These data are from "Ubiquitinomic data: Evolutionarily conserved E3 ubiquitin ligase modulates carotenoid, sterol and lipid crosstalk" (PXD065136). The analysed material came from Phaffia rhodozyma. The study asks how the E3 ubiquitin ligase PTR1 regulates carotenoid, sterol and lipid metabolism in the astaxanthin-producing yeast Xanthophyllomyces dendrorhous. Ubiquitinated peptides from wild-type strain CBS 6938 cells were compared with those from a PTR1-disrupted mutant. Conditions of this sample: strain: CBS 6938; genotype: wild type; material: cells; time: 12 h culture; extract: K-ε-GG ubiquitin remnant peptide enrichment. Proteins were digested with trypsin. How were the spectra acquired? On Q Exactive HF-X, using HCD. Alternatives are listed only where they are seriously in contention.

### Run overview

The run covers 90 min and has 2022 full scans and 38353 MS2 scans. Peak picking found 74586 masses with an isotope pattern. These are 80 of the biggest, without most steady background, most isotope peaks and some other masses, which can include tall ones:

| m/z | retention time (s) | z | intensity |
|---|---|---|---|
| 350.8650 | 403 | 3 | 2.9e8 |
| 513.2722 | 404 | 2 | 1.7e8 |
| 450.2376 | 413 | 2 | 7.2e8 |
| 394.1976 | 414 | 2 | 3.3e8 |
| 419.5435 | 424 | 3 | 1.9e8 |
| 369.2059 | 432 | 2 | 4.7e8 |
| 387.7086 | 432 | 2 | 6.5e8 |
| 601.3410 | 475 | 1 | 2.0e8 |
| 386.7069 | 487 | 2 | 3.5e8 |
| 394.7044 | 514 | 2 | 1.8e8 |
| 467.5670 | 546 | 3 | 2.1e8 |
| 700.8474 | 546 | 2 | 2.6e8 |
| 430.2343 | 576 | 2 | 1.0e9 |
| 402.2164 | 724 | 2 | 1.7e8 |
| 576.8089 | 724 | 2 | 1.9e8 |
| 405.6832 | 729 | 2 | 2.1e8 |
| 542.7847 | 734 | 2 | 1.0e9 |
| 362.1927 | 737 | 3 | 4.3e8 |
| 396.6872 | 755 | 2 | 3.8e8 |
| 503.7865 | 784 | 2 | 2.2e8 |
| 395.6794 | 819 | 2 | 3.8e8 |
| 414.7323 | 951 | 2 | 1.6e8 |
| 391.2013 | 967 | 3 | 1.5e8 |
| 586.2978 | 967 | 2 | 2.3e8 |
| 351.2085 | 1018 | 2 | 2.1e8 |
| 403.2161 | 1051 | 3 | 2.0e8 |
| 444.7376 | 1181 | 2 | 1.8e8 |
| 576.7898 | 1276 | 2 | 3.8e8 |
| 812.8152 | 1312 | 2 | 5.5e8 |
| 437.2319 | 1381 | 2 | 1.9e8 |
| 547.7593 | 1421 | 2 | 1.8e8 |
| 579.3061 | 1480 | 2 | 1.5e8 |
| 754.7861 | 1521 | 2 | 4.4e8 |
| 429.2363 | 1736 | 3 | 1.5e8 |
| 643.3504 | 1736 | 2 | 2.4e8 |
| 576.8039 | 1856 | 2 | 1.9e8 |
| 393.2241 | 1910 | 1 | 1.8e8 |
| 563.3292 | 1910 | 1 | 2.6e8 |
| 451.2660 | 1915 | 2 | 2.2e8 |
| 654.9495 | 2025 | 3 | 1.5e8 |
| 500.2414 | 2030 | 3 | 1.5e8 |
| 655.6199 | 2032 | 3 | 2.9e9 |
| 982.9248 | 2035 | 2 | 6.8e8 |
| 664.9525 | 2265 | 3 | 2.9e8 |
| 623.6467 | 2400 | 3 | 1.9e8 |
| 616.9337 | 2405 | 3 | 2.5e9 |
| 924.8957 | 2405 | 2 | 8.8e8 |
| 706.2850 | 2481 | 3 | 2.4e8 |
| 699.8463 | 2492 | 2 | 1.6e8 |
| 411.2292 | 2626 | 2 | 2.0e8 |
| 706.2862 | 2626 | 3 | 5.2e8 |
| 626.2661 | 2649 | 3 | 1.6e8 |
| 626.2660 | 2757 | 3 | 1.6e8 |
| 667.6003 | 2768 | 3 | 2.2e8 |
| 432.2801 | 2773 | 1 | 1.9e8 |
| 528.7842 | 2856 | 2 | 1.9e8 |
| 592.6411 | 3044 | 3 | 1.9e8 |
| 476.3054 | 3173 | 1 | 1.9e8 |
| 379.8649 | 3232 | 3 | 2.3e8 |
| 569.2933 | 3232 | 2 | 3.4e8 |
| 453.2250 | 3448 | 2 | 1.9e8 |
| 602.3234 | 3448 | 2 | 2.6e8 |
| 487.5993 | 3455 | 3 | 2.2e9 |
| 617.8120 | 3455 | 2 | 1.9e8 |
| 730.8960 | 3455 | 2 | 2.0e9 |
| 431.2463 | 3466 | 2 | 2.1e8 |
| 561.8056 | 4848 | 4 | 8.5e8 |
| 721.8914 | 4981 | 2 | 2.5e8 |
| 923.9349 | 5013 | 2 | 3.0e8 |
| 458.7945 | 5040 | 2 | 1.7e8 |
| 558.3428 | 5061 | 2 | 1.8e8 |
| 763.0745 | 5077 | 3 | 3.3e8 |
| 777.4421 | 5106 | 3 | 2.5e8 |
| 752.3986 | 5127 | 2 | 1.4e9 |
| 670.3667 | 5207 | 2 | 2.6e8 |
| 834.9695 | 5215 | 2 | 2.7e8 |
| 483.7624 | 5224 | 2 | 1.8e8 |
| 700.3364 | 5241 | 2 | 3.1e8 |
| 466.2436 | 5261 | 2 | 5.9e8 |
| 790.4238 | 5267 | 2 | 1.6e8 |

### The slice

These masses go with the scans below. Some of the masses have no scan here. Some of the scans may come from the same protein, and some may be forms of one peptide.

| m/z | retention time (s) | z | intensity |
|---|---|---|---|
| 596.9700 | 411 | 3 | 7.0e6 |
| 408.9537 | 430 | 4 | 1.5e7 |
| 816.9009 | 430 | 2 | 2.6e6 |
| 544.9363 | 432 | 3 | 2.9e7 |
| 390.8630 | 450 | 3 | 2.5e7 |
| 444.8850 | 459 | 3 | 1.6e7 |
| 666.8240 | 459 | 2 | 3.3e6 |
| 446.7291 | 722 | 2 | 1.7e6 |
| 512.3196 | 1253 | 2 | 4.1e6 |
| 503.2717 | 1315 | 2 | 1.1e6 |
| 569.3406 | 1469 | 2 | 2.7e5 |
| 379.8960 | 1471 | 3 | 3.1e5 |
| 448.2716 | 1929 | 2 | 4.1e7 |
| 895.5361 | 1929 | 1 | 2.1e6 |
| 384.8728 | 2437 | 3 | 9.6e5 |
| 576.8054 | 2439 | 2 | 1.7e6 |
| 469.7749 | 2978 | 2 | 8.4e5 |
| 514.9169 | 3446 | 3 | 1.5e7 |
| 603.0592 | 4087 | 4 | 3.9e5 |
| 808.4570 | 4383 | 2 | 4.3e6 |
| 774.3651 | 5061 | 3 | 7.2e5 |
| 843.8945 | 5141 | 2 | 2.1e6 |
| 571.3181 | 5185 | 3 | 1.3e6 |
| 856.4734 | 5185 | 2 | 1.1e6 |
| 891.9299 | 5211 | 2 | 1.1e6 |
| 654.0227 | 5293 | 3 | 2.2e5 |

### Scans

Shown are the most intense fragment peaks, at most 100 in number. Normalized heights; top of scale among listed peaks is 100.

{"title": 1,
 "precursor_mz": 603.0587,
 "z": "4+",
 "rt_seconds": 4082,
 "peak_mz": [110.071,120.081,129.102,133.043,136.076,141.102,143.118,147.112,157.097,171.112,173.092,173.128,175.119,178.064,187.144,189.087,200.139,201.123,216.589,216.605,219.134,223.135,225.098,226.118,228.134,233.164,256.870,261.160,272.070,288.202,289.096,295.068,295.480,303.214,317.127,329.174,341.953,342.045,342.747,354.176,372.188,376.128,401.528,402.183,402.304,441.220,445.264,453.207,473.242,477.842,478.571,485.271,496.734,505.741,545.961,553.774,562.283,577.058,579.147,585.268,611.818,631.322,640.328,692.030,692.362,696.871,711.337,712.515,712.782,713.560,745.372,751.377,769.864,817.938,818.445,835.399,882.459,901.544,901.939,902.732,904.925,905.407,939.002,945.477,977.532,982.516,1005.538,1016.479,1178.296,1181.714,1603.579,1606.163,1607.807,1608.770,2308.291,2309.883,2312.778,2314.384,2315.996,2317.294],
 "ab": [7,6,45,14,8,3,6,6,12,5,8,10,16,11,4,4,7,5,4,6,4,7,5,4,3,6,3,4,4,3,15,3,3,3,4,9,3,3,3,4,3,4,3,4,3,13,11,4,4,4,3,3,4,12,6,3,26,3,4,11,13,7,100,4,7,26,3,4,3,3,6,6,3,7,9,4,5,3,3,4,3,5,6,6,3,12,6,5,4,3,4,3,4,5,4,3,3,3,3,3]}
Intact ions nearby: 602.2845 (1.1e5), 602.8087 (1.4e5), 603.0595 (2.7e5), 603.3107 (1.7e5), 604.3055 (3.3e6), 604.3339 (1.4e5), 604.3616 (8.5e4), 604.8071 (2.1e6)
Match: GVC[Carbamidomethyl]QSLEK[GG]IGVLESHPDGGRR picked at isotope +1
Assignment confidence: very strong
Other possibilities: none
Assignments: 640.328: y12^2, 129.102: a2, 562.283: y10^2, 696.871: y13^2, 175.119: y1, 289.096: internal-C[Carbamidomethyl]Q, 133.043: Imm-C(cam), 441.220: y8^2, 611.818: y11^2, 982.516: y17^2, 505.741: y9^2, 157.097: b2, 445.264: y4, 173.128: internal-SL-CO, 329.174: y6^2, 818.445: y14^2 iso1, 110.071: Imm-H, 817.938: y14^2, 631.322: y12-H2O^2, 223.135: y4^2, 143.118: internal-IG-CO, 751.377: y19^3, 745.372: b20^3, 939.002: y16^2, 201.123: internal-SL, 882.459: y15^2, 225.098: internal-SH, 1016.479: b8, 171.112: internal-IG, 317.127: b3, 354.176: internal-EK[GG]-H2O, 496.734: y9-H2O^2, 376.128: internal-C[Carbamidomethyl]QS, 372.188: internal-EK[GG], 485.271: internal-LEK[GG], 553.774: y10-NH3^2

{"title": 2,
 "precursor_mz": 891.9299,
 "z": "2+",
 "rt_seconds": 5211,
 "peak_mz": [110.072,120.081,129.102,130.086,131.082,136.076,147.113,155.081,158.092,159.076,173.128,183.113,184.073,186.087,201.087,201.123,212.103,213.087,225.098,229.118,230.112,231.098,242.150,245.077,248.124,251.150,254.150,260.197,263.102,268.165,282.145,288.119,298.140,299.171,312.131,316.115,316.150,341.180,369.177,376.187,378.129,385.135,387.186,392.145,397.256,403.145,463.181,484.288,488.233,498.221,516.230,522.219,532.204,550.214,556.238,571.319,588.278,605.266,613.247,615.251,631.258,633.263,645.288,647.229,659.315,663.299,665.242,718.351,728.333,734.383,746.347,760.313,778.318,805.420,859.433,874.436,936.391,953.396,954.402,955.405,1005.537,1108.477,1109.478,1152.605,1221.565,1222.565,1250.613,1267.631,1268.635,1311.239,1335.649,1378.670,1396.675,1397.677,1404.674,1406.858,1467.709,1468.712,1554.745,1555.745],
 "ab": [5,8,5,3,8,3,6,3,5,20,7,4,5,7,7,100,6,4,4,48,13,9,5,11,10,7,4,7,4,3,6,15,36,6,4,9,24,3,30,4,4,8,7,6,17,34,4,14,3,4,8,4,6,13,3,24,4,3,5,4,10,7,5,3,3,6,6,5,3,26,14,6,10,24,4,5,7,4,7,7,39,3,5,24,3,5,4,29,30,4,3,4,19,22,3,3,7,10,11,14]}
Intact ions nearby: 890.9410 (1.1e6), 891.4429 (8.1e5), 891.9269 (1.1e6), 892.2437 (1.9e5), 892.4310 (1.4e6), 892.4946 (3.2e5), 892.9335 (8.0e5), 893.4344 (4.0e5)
Match: DISAEDFISAYSSHLK
Assignment confidence: very strong
Other possibilities: none
Assignments: 201.123: a2, 229.118: b2, 1005.537: y9, 298.140: b3-H2O, 403.145: internal-SAED, 1268.635: y11 iso1, 369.177: b4-H2O, 1267.631: y11, 734.383: y6, 805.420: y7, 571.319: y5, 316.150: b3, 1152.605: y10, 1397.677: y12 iso1, 159.076: internal-SA, 1396.675: y12, 397.256: y3, 288.119: internal-SAE, 484.288: y4, 1555.745: y14 iso1, 245.077: internal-ED, 1554.745: y14, 631.258: b6, 778.318: b7, 1468.712: y13 iso1, 316.115: internal-AED, 131.082: internal-SA-CO, 516.230: b5, 120.081: Imm-F, 260.197: y2, 387.186: b4, 1467.709: y13, 201.087: internal-AE, 251.150: internal-HL, 147.113: y1, 760.313: b7-H2O, 392.145: internal-EDF, 874.436: y8-H2O, 613.247: b6-H2O, 129.102: y1-H2O, 110.072: Imm-H, 498.221: b5-H2O, 263.102: internal-DF, 312.131: internal-SSH, 1250.613: y11-NH3, 376.187: internal-DFI, 1378.670: y12-H2O, 225.098: internal-SH, 463.181: internal-AEDF, 136.076: Imm-Y, 130.086: y1-NH3, 488.233: a5

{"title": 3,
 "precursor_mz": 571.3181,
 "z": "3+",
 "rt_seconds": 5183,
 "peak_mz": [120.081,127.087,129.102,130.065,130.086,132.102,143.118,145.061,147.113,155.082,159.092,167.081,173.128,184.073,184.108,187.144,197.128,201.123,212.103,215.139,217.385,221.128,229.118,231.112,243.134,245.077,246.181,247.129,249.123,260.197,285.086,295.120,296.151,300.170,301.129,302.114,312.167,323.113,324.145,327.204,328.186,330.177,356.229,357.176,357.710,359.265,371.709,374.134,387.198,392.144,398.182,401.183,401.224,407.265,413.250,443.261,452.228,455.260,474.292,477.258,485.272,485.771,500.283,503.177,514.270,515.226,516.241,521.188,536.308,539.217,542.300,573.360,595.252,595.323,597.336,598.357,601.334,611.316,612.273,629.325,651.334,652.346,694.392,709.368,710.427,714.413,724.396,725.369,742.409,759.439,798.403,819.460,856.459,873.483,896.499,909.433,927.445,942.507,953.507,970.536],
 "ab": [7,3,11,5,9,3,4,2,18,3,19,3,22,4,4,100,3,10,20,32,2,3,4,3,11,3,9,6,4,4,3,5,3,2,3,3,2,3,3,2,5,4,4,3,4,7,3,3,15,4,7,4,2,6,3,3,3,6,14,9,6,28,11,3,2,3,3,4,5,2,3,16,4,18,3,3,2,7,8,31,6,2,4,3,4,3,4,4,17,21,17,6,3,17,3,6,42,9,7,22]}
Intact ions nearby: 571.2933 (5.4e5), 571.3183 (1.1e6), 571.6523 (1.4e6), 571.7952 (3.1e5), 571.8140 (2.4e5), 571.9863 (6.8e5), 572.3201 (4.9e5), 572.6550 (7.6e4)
Match: SGK[GG]LEIPNWVDIVK
Assignment confidence: very strong
Other possibilities: none
Assignments: 629.325: b5, 485.771: y8^2, 970.536: y8, 759.439: y6, 159.092: Imm-W, 147.113: y1, 742.409: b6, 873.483: y7, 573.360: y5, 387.198: b3, 474.292: y4, 129.102: y1-H2O, 500.283: b4, 246.181: y2, 477.258: b8^2, 130.086: y1-NH3, 612.273: internal-PNWVD, 611.316: b5-H2O, 953.507: b8, 398.182: internal-PNW, 359.265: y3, 485.272: internal-K[GG]LE, 328.186: internal-VDI, 724.396: b6-H2O, 401.183: internal-WVD, 856.459: y7-NH3, 714.413: a6, 515.226: internal-NWVD, 598.357: internal-K[GG]LEI, 371.709: b6^2, 413.250: internal-GK[GG]L, 601.334: a5, 145.061: b2
Likely interfering peptide: TLEFDEFLK (2+, m/z 571.29): 215.139: b2, 260.197: y2, 407.265: y3, 536.308: y4, 651.334: y5, 798.403: y6, 927.445: y7

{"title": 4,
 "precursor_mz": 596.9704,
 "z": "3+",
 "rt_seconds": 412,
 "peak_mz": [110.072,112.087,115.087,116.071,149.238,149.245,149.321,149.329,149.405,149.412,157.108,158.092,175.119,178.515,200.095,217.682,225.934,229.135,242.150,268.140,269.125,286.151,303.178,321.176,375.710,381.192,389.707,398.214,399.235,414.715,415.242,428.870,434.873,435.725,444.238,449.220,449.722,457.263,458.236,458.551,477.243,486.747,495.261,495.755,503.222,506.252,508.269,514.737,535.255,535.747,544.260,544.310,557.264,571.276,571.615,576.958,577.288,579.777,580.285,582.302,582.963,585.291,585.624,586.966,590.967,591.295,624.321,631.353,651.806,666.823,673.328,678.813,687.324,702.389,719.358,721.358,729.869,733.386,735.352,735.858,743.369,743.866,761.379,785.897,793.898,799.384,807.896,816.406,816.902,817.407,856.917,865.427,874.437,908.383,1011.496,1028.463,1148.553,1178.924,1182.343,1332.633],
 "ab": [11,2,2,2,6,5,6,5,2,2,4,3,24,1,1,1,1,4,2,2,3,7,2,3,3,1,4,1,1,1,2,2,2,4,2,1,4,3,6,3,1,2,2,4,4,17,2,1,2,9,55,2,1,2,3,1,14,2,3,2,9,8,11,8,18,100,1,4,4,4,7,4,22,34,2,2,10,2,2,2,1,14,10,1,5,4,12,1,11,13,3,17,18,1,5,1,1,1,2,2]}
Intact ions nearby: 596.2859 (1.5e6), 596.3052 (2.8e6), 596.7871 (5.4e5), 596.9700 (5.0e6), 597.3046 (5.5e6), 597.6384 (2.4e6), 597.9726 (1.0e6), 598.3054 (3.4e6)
Match: RGSRPSHHGDASGAIQR
Assignment confidence: very strong
Other possibilities: none
Assignments: 591.295: prec-NH3^3, 544.260: b10^2, 702.389: y7, 175.119: y1, 687.324: b14^2, 874.437: y9, 590.967: prec-H2O^3, 506.252: y10^2, 743.866: b15^2, 817.407: y16^2 iso1, 807.896: b16^2, 110.072: Imm-H, 816.902: y16^2, 761.379: b7-NH3, 535.747: b10-NH3^2, 286.151: y2-NH3, 458.236: b8^2, 1011.496: y10, 449.722: b8-NH3^2, 651.806: b13^2, 389.707: b7^2, 157.108: y1-H2O, 631.353: y6, 678.813: b14-NH3^2, 229.135: b4^2, 666.823: y13^2, 799.384: b16-NH3^2, 158.092: y1-NH3, 321.176: b6^2, 457.263: b4, 735.858: b15-NH3^2 iso1, 486.747: b9^2, 112.087: Imm-R-NH3, 1332.633: y13, 735.352: b15-NH3^2, 303.178: y2, 242.150: internal-IQ, 535.255: b10-H2O^2, 579.777: b11^2, 624.321: b6-NH3, 1148.553: y11, 399.235: y3-NH3, 398.214: internal-GSRP, 381.192: b7-NH3^2

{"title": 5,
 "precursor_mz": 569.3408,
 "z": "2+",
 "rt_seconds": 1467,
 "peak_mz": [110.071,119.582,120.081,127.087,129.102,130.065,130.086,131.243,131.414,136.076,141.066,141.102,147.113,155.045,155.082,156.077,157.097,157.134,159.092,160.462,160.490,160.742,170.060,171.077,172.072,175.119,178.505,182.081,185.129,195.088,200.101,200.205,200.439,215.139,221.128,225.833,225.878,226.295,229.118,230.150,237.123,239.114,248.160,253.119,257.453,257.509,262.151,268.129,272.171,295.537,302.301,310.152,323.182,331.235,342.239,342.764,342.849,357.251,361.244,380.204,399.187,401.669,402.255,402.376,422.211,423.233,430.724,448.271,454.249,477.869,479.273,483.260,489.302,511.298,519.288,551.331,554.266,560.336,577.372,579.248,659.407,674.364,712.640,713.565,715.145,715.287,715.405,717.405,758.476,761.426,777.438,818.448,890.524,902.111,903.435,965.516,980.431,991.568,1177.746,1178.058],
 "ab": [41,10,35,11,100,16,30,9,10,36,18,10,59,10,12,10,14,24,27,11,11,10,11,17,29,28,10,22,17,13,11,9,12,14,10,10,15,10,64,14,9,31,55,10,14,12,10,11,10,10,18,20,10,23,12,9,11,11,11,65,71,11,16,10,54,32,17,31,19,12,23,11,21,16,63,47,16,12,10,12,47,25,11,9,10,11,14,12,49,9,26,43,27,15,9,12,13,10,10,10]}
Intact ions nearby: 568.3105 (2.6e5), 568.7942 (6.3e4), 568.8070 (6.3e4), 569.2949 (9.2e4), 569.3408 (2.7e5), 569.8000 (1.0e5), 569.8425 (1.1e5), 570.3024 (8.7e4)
Match: K[GG]HVGIGALTK
Assignment confidence: very strong
Other possibilities: none
Assignments: 129.102: y1-H2O, 380.204: b2, 147.113: y1, 248.160: y2, 758.476: y8, 659.407: y7, 110.071: Imm-H, 448.271: y9^2, 130.086: y1-NH3, 890.524: b8, 777.438: b7, 479.273: b3, 489.302: y5, 230.150: y2-H2O, 560.336: prec-H2O^2, 361.244: y3, 991.568: b9

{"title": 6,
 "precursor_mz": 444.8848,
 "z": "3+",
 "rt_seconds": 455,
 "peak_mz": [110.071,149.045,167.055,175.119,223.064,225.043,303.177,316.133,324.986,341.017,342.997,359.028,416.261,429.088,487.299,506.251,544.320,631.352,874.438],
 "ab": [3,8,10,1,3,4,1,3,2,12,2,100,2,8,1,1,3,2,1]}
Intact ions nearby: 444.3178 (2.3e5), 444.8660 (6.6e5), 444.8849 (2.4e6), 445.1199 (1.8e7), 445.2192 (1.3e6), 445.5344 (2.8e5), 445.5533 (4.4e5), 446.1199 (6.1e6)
Against scan 4, this peptide measures about 456.26 Da lighter. Shared peaks include scan 4's y1, y2, y6, y9 and y10^2. Shifted by that mass, divided by the ion's charge: scan 4's b10^2 to 316.133 (b6^2 here).
Match: PSHHGDASGAIQR
Assignment confidence: strong
Other possibilities: none
Assignments: 110.071: Imm-H, 544.320: y5, 316.133: b6^2, 631.352: y6, 416.261: y3, 506.251: y10^2, 175.119: y1, 303.177: y2, 874.438: y9, 487.299: y4

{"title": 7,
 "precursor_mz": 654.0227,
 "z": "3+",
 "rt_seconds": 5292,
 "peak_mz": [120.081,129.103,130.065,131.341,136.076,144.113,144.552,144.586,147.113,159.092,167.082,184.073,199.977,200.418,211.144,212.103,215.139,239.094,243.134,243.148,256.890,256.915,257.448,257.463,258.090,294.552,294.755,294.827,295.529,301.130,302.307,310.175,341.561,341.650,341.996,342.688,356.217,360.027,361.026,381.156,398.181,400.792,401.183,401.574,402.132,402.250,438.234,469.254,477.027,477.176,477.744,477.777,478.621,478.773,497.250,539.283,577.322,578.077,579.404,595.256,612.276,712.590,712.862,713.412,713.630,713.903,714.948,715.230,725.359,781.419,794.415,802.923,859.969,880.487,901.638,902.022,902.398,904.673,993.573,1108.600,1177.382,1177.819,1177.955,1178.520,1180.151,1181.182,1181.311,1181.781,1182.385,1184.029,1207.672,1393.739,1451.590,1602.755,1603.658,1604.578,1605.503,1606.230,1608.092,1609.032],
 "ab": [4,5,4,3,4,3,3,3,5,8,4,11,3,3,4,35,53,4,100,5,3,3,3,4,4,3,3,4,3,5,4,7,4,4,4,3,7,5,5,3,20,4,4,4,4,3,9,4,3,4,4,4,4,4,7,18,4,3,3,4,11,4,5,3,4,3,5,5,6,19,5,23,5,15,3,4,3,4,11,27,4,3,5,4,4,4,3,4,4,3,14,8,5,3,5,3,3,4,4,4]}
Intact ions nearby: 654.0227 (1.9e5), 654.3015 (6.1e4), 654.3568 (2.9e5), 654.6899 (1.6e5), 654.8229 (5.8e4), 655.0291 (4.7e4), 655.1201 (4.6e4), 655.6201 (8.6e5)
Match: LEIPNWVDIVK[GG]TGAYK
Assignment confidence: very strong
Other possibilities: none
Assignments: 243.134: b2, 215.139: a2, 212.103: internal-PN, 1108.600: y9, 802.923: y13^2, 398.181: internal-PNW, 781.419: y6, 539.283: y5, 880.487: y7, 1207.672: y10, 612.276: internal-PNWVD, 993.573: y8, 438.234: y4, 1393.739: y11, 159.092: Imm-W, 356.217: b3, 310.175: y2, 497.250: internal-PNWV, 725.359: internal-PNWVDI, 794.415: y13-NH3^2, 147.113: y1, 129.103: y1-H2O, 301.130: internal-NW, 136.076: Imm-Y, 211.144: internal-IP, 401.183: internal-WVD

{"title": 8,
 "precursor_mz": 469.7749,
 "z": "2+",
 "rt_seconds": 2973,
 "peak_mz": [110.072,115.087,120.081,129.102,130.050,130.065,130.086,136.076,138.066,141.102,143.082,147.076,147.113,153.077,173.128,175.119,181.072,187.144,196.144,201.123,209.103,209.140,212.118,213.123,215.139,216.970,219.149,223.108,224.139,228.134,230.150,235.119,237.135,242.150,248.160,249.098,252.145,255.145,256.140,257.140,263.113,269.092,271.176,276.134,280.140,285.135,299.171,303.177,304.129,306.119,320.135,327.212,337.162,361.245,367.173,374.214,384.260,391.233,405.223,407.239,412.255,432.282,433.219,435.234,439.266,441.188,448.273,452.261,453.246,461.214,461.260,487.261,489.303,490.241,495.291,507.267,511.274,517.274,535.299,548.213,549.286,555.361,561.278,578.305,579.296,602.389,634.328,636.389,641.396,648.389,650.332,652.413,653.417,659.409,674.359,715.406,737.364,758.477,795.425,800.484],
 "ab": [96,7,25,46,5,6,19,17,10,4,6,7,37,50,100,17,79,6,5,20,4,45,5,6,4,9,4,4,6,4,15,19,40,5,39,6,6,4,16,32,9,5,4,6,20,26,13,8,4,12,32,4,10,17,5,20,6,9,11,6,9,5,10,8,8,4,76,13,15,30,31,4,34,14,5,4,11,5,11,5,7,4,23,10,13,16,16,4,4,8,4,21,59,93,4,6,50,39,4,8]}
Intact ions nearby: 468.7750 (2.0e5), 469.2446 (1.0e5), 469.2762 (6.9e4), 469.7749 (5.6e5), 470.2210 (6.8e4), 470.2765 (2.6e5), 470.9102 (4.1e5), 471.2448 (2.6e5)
Compared with scan 5, the neutral mass is about 199.13 Da lighter. The peaks in common include that scan's y1, y2, y3, y5, y7 and y8. Moved by the same mass: that scan's b2 to 181.072 (b1 here), b3 to 280.140 (b2 here), b7 to 578.305 (b6 here).
Match: [Carbamyl]-HVGIGALTK
Assignment confidence: strong
Other possibilities: none
Assignments: 110.072: Imm-H, 659.409: y7, 181.072: b1, 153.077: a1, 129.102: y1-H2O, 758.477: y8, 248.160: y2, 147.113: y1, 489.303: y5, 461.260: prec-NH3^2, 280.140: b2, 130.086: y1-NH3, 361.245: y3, 602.389: y6, 230.150: y2-H2O, 299.171: internal-GIGA, 337.162: b3, 578.305: b6, 252.145: a2, 242.150: internal-IGA, 432.282: y4, 228.134: internal-GIG, 641.396: y7-H2O, 507.267: b5

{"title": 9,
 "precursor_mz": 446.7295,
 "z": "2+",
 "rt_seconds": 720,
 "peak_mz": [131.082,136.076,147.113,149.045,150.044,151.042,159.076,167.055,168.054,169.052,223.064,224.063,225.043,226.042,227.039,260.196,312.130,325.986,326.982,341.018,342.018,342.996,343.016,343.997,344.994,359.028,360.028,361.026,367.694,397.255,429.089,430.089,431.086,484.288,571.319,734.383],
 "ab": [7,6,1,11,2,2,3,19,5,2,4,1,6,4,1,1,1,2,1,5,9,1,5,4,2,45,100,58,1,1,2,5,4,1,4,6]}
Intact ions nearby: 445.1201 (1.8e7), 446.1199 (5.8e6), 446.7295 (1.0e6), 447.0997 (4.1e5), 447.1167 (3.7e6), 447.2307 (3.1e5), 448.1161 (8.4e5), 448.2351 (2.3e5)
Relative to scan 2, this peptide measures about 890.40 Da lighter. Shared peaks include that scan's y1, y2, y3, y4, y5 and y6.
Match: SAYSSHLK
Assignment confidence: strong
Other possibilities: none
Assignments: 131.082: a2, 136.076: Imm-Y, 734.383: y6, 571.319: y5, 159.076: b2, 484.288: y4, 367.694: y6^2, 260.196: y2, 397.255: y3, 147.113: y1

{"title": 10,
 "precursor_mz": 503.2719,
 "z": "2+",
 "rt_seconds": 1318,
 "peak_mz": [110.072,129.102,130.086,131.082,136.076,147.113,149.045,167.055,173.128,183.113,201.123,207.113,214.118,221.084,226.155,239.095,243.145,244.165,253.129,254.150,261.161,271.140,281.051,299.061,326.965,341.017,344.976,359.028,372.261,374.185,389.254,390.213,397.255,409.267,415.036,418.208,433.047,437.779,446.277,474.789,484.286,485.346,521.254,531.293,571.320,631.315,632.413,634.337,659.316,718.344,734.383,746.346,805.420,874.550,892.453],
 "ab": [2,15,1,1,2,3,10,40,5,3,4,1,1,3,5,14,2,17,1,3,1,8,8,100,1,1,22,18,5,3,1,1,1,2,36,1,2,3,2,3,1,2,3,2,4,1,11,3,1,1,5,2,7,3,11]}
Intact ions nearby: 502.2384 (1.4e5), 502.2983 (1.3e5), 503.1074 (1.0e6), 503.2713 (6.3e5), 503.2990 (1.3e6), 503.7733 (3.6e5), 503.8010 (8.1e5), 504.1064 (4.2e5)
Relative to scan 9, this peptide measures about 113.08 Da heavier. Shared peaks include that scan's y1, y3, y4, y5 and y6.
Match: ISAYSSHLK
Assignment confidence: very strong
Other possibilities: none
Assignments: 244.165: a3, 129.102: y1-H2O, 892.453: y8, 805.420: y7, 734.383: y6, 173.128: a2, 571.320: y5, 201.123: b2, 147.113: y1, 183.113: b2-H2O, 254.150: b3-H2O, 136.076: Imm-Y, 110.072: Imm-H, 746.346: b7, 397.255: y3, 484.286: y4, 130.086: y1-NH3

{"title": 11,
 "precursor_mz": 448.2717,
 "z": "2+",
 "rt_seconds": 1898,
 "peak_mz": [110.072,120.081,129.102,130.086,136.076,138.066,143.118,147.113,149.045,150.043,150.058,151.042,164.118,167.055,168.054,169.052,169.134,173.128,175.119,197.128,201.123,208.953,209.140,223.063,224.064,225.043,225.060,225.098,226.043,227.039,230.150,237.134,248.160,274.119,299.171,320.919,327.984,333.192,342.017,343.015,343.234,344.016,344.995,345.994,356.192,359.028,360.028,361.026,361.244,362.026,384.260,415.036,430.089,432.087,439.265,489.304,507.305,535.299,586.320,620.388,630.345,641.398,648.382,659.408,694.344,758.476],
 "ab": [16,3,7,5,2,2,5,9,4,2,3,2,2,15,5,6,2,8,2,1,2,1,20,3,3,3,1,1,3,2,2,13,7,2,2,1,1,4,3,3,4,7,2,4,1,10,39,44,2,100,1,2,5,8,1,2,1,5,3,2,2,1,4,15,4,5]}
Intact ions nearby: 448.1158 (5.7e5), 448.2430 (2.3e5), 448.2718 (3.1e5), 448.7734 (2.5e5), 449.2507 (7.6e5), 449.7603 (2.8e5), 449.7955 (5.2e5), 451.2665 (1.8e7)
Against scan 8, the neutral mass is about 43.01 Da lighter. Recurring here: scan 8's y1, y2, y3, y5, y7 and y8. Moved by the same mass: scan 8's b2 to 237.134, b6 to 535.299.
Match: HVGIGALTK
Assignment confidence: very strong
Other possibilities: none
Assignments: 209.140: a2, 110.072: Imm-H, 659.408: y7, 237.134: b2, 147.113: y1, 129.102: y1-H2O, 248.160: y2, 535.299: b6, 758.476: y8, 130.086: y1-NH3, 343.234: y3-H2O, 648.382: b7, 299.171: internal-GIGA, 620.388: a7, 489.304: y5, 361.244: y3, 230.150: y2-H2O, 507.305: a6, 439.265: prec-H2O^2, 641.398: y7-H2O

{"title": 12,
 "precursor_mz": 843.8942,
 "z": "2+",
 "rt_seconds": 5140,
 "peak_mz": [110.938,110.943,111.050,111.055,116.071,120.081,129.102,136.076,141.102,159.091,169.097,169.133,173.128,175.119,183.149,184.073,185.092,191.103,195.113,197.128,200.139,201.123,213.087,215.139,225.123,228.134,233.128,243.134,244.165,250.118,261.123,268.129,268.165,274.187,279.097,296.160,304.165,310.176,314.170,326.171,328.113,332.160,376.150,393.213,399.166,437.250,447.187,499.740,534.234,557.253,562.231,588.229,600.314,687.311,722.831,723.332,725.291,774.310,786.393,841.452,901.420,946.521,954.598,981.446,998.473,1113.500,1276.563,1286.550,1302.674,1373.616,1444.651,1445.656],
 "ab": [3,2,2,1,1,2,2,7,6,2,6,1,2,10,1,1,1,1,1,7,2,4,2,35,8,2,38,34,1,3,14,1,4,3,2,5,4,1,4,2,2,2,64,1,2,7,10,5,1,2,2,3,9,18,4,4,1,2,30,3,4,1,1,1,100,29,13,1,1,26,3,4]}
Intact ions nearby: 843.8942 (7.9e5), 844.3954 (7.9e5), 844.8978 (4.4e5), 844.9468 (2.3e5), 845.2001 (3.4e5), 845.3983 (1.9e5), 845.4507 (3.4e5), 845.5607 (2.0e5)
Match: ELAPYDPDWYYVR
Assignment confidence: very strong
Other possibilities: none
Assignments: 998.473: y7, 376.150: internal-PYD, 233.128: internal-PY-CO, 215.139: a2, 243.134: b2, 786.393: y5, 1113.500: y8, 1373.616: y10, 687.311: y10^2, 261.123: internal-PY, 1276.563: y9, 447.187: internal-APYD, 175.119: y1, 600.314: y4, 225.123: b2-H2O, 437.250: y3, 136.076: Imm-Y, 169.097: internal-AP, 141.102: internal-AP-CO, 296.160: b3-H2O, 499.740: y7^2, 314.170: b3, 901.420: y6, 723.332: y11^2 iso1, 722.831: y11^2, 1445.656: y11 iso1, 1444.651: y11, 274.187: y2, 588.229: internal-PYDPD, 213.087: internal-DP, 557.253: y8^2, 399.166: internal-PDW, 332.160: internal-APY, 279.097: internal-YD, 328.113: internal-DPD, 562.231: internal-PDWY, 159.091: Imm-W, 774.310: internal-PYDPDW, 725.291: internal-PDWYY, 185.092: internal-DP-CO, 981.446: y7-NH3, 393.213: b4-H2O

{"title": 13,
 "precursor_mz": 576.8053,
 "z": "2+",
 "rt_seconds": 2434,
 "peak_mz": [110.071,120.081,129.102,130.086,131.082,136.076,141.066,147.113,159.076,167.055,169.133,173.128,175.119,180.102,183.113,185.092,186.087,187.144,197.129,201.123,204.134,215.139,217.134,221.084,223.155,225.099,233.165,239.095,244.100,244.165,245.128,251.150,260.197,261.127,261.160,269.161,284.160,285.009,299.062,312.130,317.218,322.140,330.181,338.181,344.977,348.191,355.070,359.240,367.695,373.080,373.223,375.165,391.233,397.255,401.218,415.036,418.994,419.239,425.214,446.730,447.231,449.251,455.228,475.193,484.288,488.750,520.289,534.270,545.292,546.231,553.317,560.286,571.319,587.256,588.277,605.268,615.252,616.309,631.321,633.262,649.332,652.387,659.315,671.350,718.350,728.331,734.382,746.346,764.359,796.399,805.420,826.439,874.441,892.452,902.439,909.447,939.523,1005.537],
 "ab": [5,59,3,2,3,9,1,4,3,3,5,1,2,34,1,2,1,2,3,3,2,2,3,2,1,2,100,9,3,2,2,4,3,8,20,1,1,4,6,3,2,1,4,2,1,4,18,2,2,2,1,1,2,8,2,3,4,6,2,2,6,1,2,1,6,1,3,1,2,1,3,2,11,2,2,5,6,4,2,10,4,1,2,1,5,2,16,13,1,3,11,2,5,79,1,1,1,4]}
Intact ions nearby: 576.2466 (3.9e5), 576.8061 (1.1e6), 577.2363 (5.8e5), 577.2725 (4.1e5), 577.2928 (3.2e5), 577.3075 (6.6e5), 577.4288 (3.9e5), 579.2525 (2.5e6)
Relative to scan 10, this peptide measures about 147.07 Da heavier. Shared peaks include scan 10's y1, y3, y4, y5, y6, y7 and y8. Shifted by that mass: scan 10's b2 to 348.191 (b3 here).
Match: FISAYSSHLK
Assignment confidence: very strong
Other possibilities: none
Assignments: 233.165: a2, 892.452: y8, 120.081: Imm-F, 261.160: b2, 734.382: y6, 805.420: y7, 571.319: y5, 136.076: Imm-Y, 397.255: y3, 484.288: y4, 874.441: y8-H2O, 110.071: Imm-H, 147.113: y1, 348.191: b3, 251.150: internal-HL, 1005.537: y9, 330.181: b3-H2O, 131.082: internal-SA-CO, 201.123: internal-IS, 260.197: y2, 129.102: y1-H2O, 159.076: internal-SA, 312.130: internal-SSH, 367.695: y6^2, 225.099: internal-SH, 338.181: internal-SHL, 446.730: y8^2, 130.086: y1-NH3, 425.214: internal-SSHL, 401.218: b4-H2O, 173.128: internal-IS-CO, 223.155: internal-HL-CO, 322.140: internal-SAY, 475.193: internal-YSSH, 183.113: internal-IS-H2O, 141.066: internal-SA-H2O

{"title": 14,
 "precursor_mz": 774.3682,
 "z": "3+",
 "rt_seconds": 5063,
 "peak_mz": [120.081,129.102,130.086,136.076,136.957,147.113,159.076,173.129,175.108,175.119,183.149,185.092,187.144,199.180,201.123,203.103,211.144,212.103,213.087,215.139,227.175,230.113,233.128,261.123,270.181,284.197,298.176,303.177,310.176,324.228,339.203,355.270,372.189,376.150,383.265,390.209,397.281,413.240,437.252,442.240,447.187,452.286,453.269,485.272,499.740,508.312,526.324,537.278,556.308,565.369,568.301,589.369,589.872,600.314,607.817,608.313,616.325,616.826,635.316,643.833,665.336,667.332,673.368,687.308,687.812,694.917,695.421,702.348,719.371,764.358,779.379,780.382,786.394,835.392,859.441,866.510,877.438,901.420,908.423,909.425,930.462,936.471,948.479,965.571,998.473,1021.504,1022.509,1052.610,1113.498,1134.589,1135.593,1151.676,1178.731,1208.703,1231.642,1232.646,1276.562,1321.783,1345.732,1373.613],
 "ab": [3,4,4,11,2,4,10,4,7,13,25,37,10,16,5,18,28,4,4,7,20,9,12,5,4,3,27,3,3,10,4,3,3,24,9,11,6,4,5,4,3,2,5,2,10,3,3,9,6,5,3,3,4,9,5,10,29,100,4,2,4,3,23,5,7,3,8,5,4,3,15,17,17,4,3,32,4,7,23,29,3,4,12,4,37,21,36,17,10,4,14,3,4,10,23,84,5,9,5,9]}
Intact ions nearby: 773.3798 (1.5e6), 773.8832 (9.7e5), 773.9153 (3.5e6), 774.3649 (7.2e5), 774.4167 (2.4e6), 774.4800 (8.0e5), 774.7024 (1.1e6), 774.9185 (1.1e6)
Relative to scan 12, this peptide measures about 634.31 Da heavier. Recurring here: scan 12's y5, y6, y7, y7^2, y8, y9, y10 and y10^2. Moved by the same mass: scan 12's b2 to 877.438 (b7 here), b3 to 948.479 (b8 here).
Match: TGAYK[GG]ELAPYDPDWYYVR
Assignment confidence: very strong
Other possibilities: none
Assignments: 998.473: y7, 786.394: y5, 779.379: y12^2, 175.119: y1, 948.479: b8, 136.076: Imm-Y, 159.076: b2, 499.740: y7^2, 1113.498: y8, 600.314: y4, 1373.613: y10, 230.113: b3, 901.420: y6, 687.812: y10^2 iso1, 437.252: y3, 687.308: y10^2, 1276.562: y9, 212.103: b3-H2O, 877.438: b7, 635.316: b5, 930.462: b8-H2O, 764.358: b6
Likely interfering peptide: TTLPLLENQFSQR (2+, m/z 773.92): 203.103: b2, 303.177: y2, 390.209: y3, 413.240: b4, 526.324: b5, 537.278: y4, 665.336: y5, 908.423: y7, 1021.504: y8, 1134.589: y9, 1231.642: y10

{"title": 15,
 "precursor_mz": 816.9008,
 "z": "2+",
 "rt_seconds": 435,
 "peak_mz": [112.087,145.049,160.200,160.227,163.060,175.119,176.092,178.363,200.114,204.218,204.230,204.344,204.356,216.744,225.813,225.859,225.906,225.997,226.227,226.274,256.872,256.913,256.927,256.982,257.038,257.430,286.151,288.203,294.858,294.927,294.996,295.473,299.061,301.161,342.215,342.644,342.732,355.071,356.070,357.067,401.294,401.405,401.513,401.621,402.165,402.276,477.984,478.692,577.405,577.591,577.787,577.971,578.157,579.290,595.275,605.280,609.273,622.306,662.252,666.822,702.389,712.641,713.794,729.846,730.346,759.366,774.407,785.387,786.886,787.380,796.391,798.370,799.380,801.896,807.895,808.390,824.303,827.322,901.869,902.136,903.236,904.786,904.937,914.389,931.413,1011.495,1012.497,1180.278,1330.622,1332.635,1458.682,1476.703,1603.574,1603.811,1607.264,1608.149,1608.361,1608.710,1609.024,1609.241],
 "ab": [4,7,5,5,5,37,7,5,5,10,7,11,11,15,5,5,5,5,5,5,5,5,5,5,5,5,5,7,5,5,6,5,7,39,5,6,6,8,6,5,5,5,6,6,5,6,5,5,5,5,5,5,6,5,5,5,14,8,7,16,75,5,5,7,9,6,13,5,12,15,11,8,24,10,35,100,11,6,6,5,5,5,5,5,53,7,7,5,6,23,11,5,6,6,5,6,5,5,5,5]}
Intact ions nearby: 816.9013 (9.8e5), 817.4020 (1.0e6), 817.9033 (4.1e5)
Compared with scan 4, the neutral mass is about 156.10 Da lighter. Recurring here: scan 4's y1, y7, y10, y13 and y13^2. Moved by the same mass, divided by the ion's charge: that scan's b4 to 301.161 (b3 here), b14^2 to 609.273 (b13^2 here), b16^2 to 729.846 (b15^2 here).
Match: GSRPSHHGDASGAIQR
Assignment confidence: strong
Other possibilities: none
Assignments: 808.390: prec-NH3^2, 702.389: y7, 931.413: b9, 301.161: b3, 175.119: y1, 807.895: prec-H2O^2, 1332.635: y13, 666.822: y13^2, 609.273: b13^2, 1458.682: b15, 730.346: b15^2 iso1, 622.306: b6, 798.370: b8-H2O, 1012.497: y10 iso1, 729.846: b15^2, 1011.495: y10, 1330.622: b14, 759.366: b7, 914.389: b9-NH3, 286.151: y2-NH3, 605.280: b6-NH3, 112.087: Imm-R-NH3

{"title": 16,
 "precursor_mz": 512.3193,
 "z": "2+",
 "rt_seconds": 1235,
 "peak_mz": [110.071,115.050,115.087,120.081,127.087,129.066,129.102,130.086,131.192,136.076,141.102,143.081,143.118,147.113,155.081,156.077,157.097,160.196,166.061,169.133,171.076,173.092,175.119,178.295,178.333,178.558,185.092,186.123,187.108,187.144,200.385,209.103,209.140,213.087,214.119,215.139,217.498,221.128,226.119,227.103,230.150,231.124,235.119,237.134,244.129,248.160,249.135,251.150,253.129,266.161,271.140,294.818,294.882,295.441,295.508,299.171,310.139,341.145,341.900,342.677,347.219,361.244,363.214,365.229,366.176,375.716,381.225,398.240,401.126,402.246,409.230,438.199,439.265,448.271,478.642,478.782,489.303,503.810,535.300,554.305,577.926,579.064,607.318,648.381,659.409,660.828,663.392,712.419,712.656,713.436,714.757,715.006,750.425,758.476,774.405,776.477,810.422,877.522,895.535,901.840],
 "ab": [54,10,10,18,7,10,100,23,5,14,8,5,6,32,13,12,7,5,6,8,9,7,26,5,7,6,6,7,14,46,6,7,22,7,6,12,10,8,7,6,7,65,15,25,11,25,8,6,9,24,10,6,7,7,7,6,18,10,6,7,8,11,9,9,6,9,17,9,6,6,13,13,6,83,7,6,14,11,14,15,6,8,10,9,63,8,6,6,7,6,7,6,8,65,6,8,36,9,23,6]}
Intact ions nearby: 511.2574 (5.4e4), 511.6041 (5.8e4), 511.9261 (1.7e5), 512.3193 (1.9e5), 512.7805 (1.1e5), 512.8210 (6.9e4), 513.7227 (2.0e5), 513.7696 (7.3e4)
Relative to scan 5, the neutral mass is about 114.04 Da lighter. Shared peaks include that scan's y1, y2, y3, y5, y7, y8 and y9^2. Moved by the same mass: that scan's b2 to 266.161, b3 to 365.229, b7 to 663.392, b8 to 776.477, b9 to 877.522.
Match: KHVGIGALTK
Assignment confidence: very strong
Other possibilities: none
Assignments: 129.102: y1-H2O, 448.271: y9^2, 758.476: y8, 659.409: y7, 110.071: Imm-H, 147.113: y1, 248.160: y2, 266.161: b2, 130.086: y1-NH3, 895.535: y9, 489.303: y5, 361.244: y3, 503.810: prec-NH3^2, 365.229: b3, 877.522: b9, 249.135: b2-NH3, 347.219: b3-H2O, 776.477: b8, 230.150: y2-H2O, 439.265: b9^2, 663.392: b7, 299.171: internal-GIGA

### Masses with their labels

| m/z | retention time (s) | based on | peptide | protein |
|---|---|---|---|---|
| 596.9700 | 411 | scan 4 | RGSRPSHHGDASGAIQR | 40s ribosomal protein s19 (A0A0F7SGS6) |
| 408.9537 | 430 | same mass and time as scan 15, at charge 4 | GSRPSHHGDASGAIQR | 40s ribosomal protein s19 (A0A0F7SGS6) |
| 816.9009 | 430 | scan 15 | GSRPSHHGDASGAIQR | 40s ribosomal protein s19 (A0A0F7SGS6) |
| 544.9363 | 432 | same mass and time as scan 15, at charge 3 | GSRPSHHGDASGAIQR | 40s ribosomal protein s19 (A0A0F7SGS6) |
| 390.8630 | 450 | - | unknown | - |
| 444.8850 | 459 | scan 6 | PSHHGDASGAIQR | 40s ribosomal protein s19 (A0A0F7SGS6) |
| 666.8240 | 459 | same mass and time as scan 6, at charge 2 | PSHHGDASGAIQR | 40s ribosomal protein s19 (A0A0F7SGS6) |
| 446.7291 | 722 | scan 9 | SAYSSHLK | 40s ribosomal protein s19 (A0A0F7SGS6) |
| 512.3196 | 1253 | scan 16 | KHVGIGALTK | 40s ribosomal protein s19 (A0A0F7SGS6) |
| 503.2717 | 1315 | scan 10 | ISAYSSHLK | 40s ribosomal protein s19 (A0A0F7SGS6) |
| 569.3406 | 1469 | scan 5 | K[GG]HVGIGALTK | 40s ribosomal protein s19 (A0A0F7SGS6) |
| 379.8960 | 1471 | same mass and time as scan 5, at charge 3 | K[GG]HVGIGALTK | 40s ribosomal protein s19 (A0A0F7SGS6) |
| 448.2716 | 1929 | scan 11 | HVGIGALTK | 40s ribosomal protein s19 (A0A0F7SGS6) |
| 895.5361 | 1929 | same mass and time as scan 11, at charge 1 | HVGIGALTK | 40s ribosomal protein s19 (A0A0F7SGS6) |
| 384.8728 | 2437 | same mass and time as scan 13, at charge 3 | FISAYSSHLK | 40s ribosomal protein s19 (A0A0F7SGS6) |
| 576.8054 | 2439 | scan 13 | FISAYSSHLK | 40s ribosomal protein s19 (A0A0F7SGS6) |
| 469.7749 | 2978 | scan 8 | [Carbamyl]-HVGIGALTK | 40s ribosomal protein s19 (A0A0F7SGS6) |
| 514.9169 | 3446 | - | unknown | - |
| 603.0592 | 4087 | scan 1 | GVC[Carbamidomethyl]QSLEK[GG]IGVLESHPDGGRR picked at isotope +1 | 40s ribosomal protein s19 (A0A0F7SGS6) |
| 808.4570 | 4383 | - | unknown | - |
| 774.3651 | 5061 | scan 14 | TGAYK[GG]ELAPYDPDWYYVR | 40s ribosomal protein s19 (A0A0F7SGS6) |
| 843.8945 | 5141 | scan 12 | ELAPYDPDWYYVR | 40s ribosomal protein s19 (A0A0F7SGS6) |
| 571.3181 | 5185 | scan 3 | SGK[GG]LEIPNWVDIVK | 40s ribosomal protein s19 (A0A0F7SGS6) |
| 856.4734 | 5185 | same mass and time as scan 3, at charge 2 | SGK[GG]LEIPNWVDIVK | 40s ribosomal protein s19 (A0A0F7SGS6) |
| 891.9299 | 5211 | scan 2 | DISAEDFISAYSSHLK | 40s ribosomal protein s19 (A0A0F7SGS6) |
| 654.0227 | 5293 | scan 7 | LEIPNWVDIVK[GG]TGAYK | 40s ribosomal protein s19 (A0A0F7SGS6) |

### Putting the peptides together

- Scans 1, 2, 3, 4, 5, 6, 7, 8, 9, 10, 11, 12, 13, 14, 15 and 16: 14 peptides of 40s ribosomal protein s19 (A0A0F7SGS6, Phaffia rhodozyma). These scans cover residues 6-21, 23-54, 66-75 and 83-120 of its 165 residues.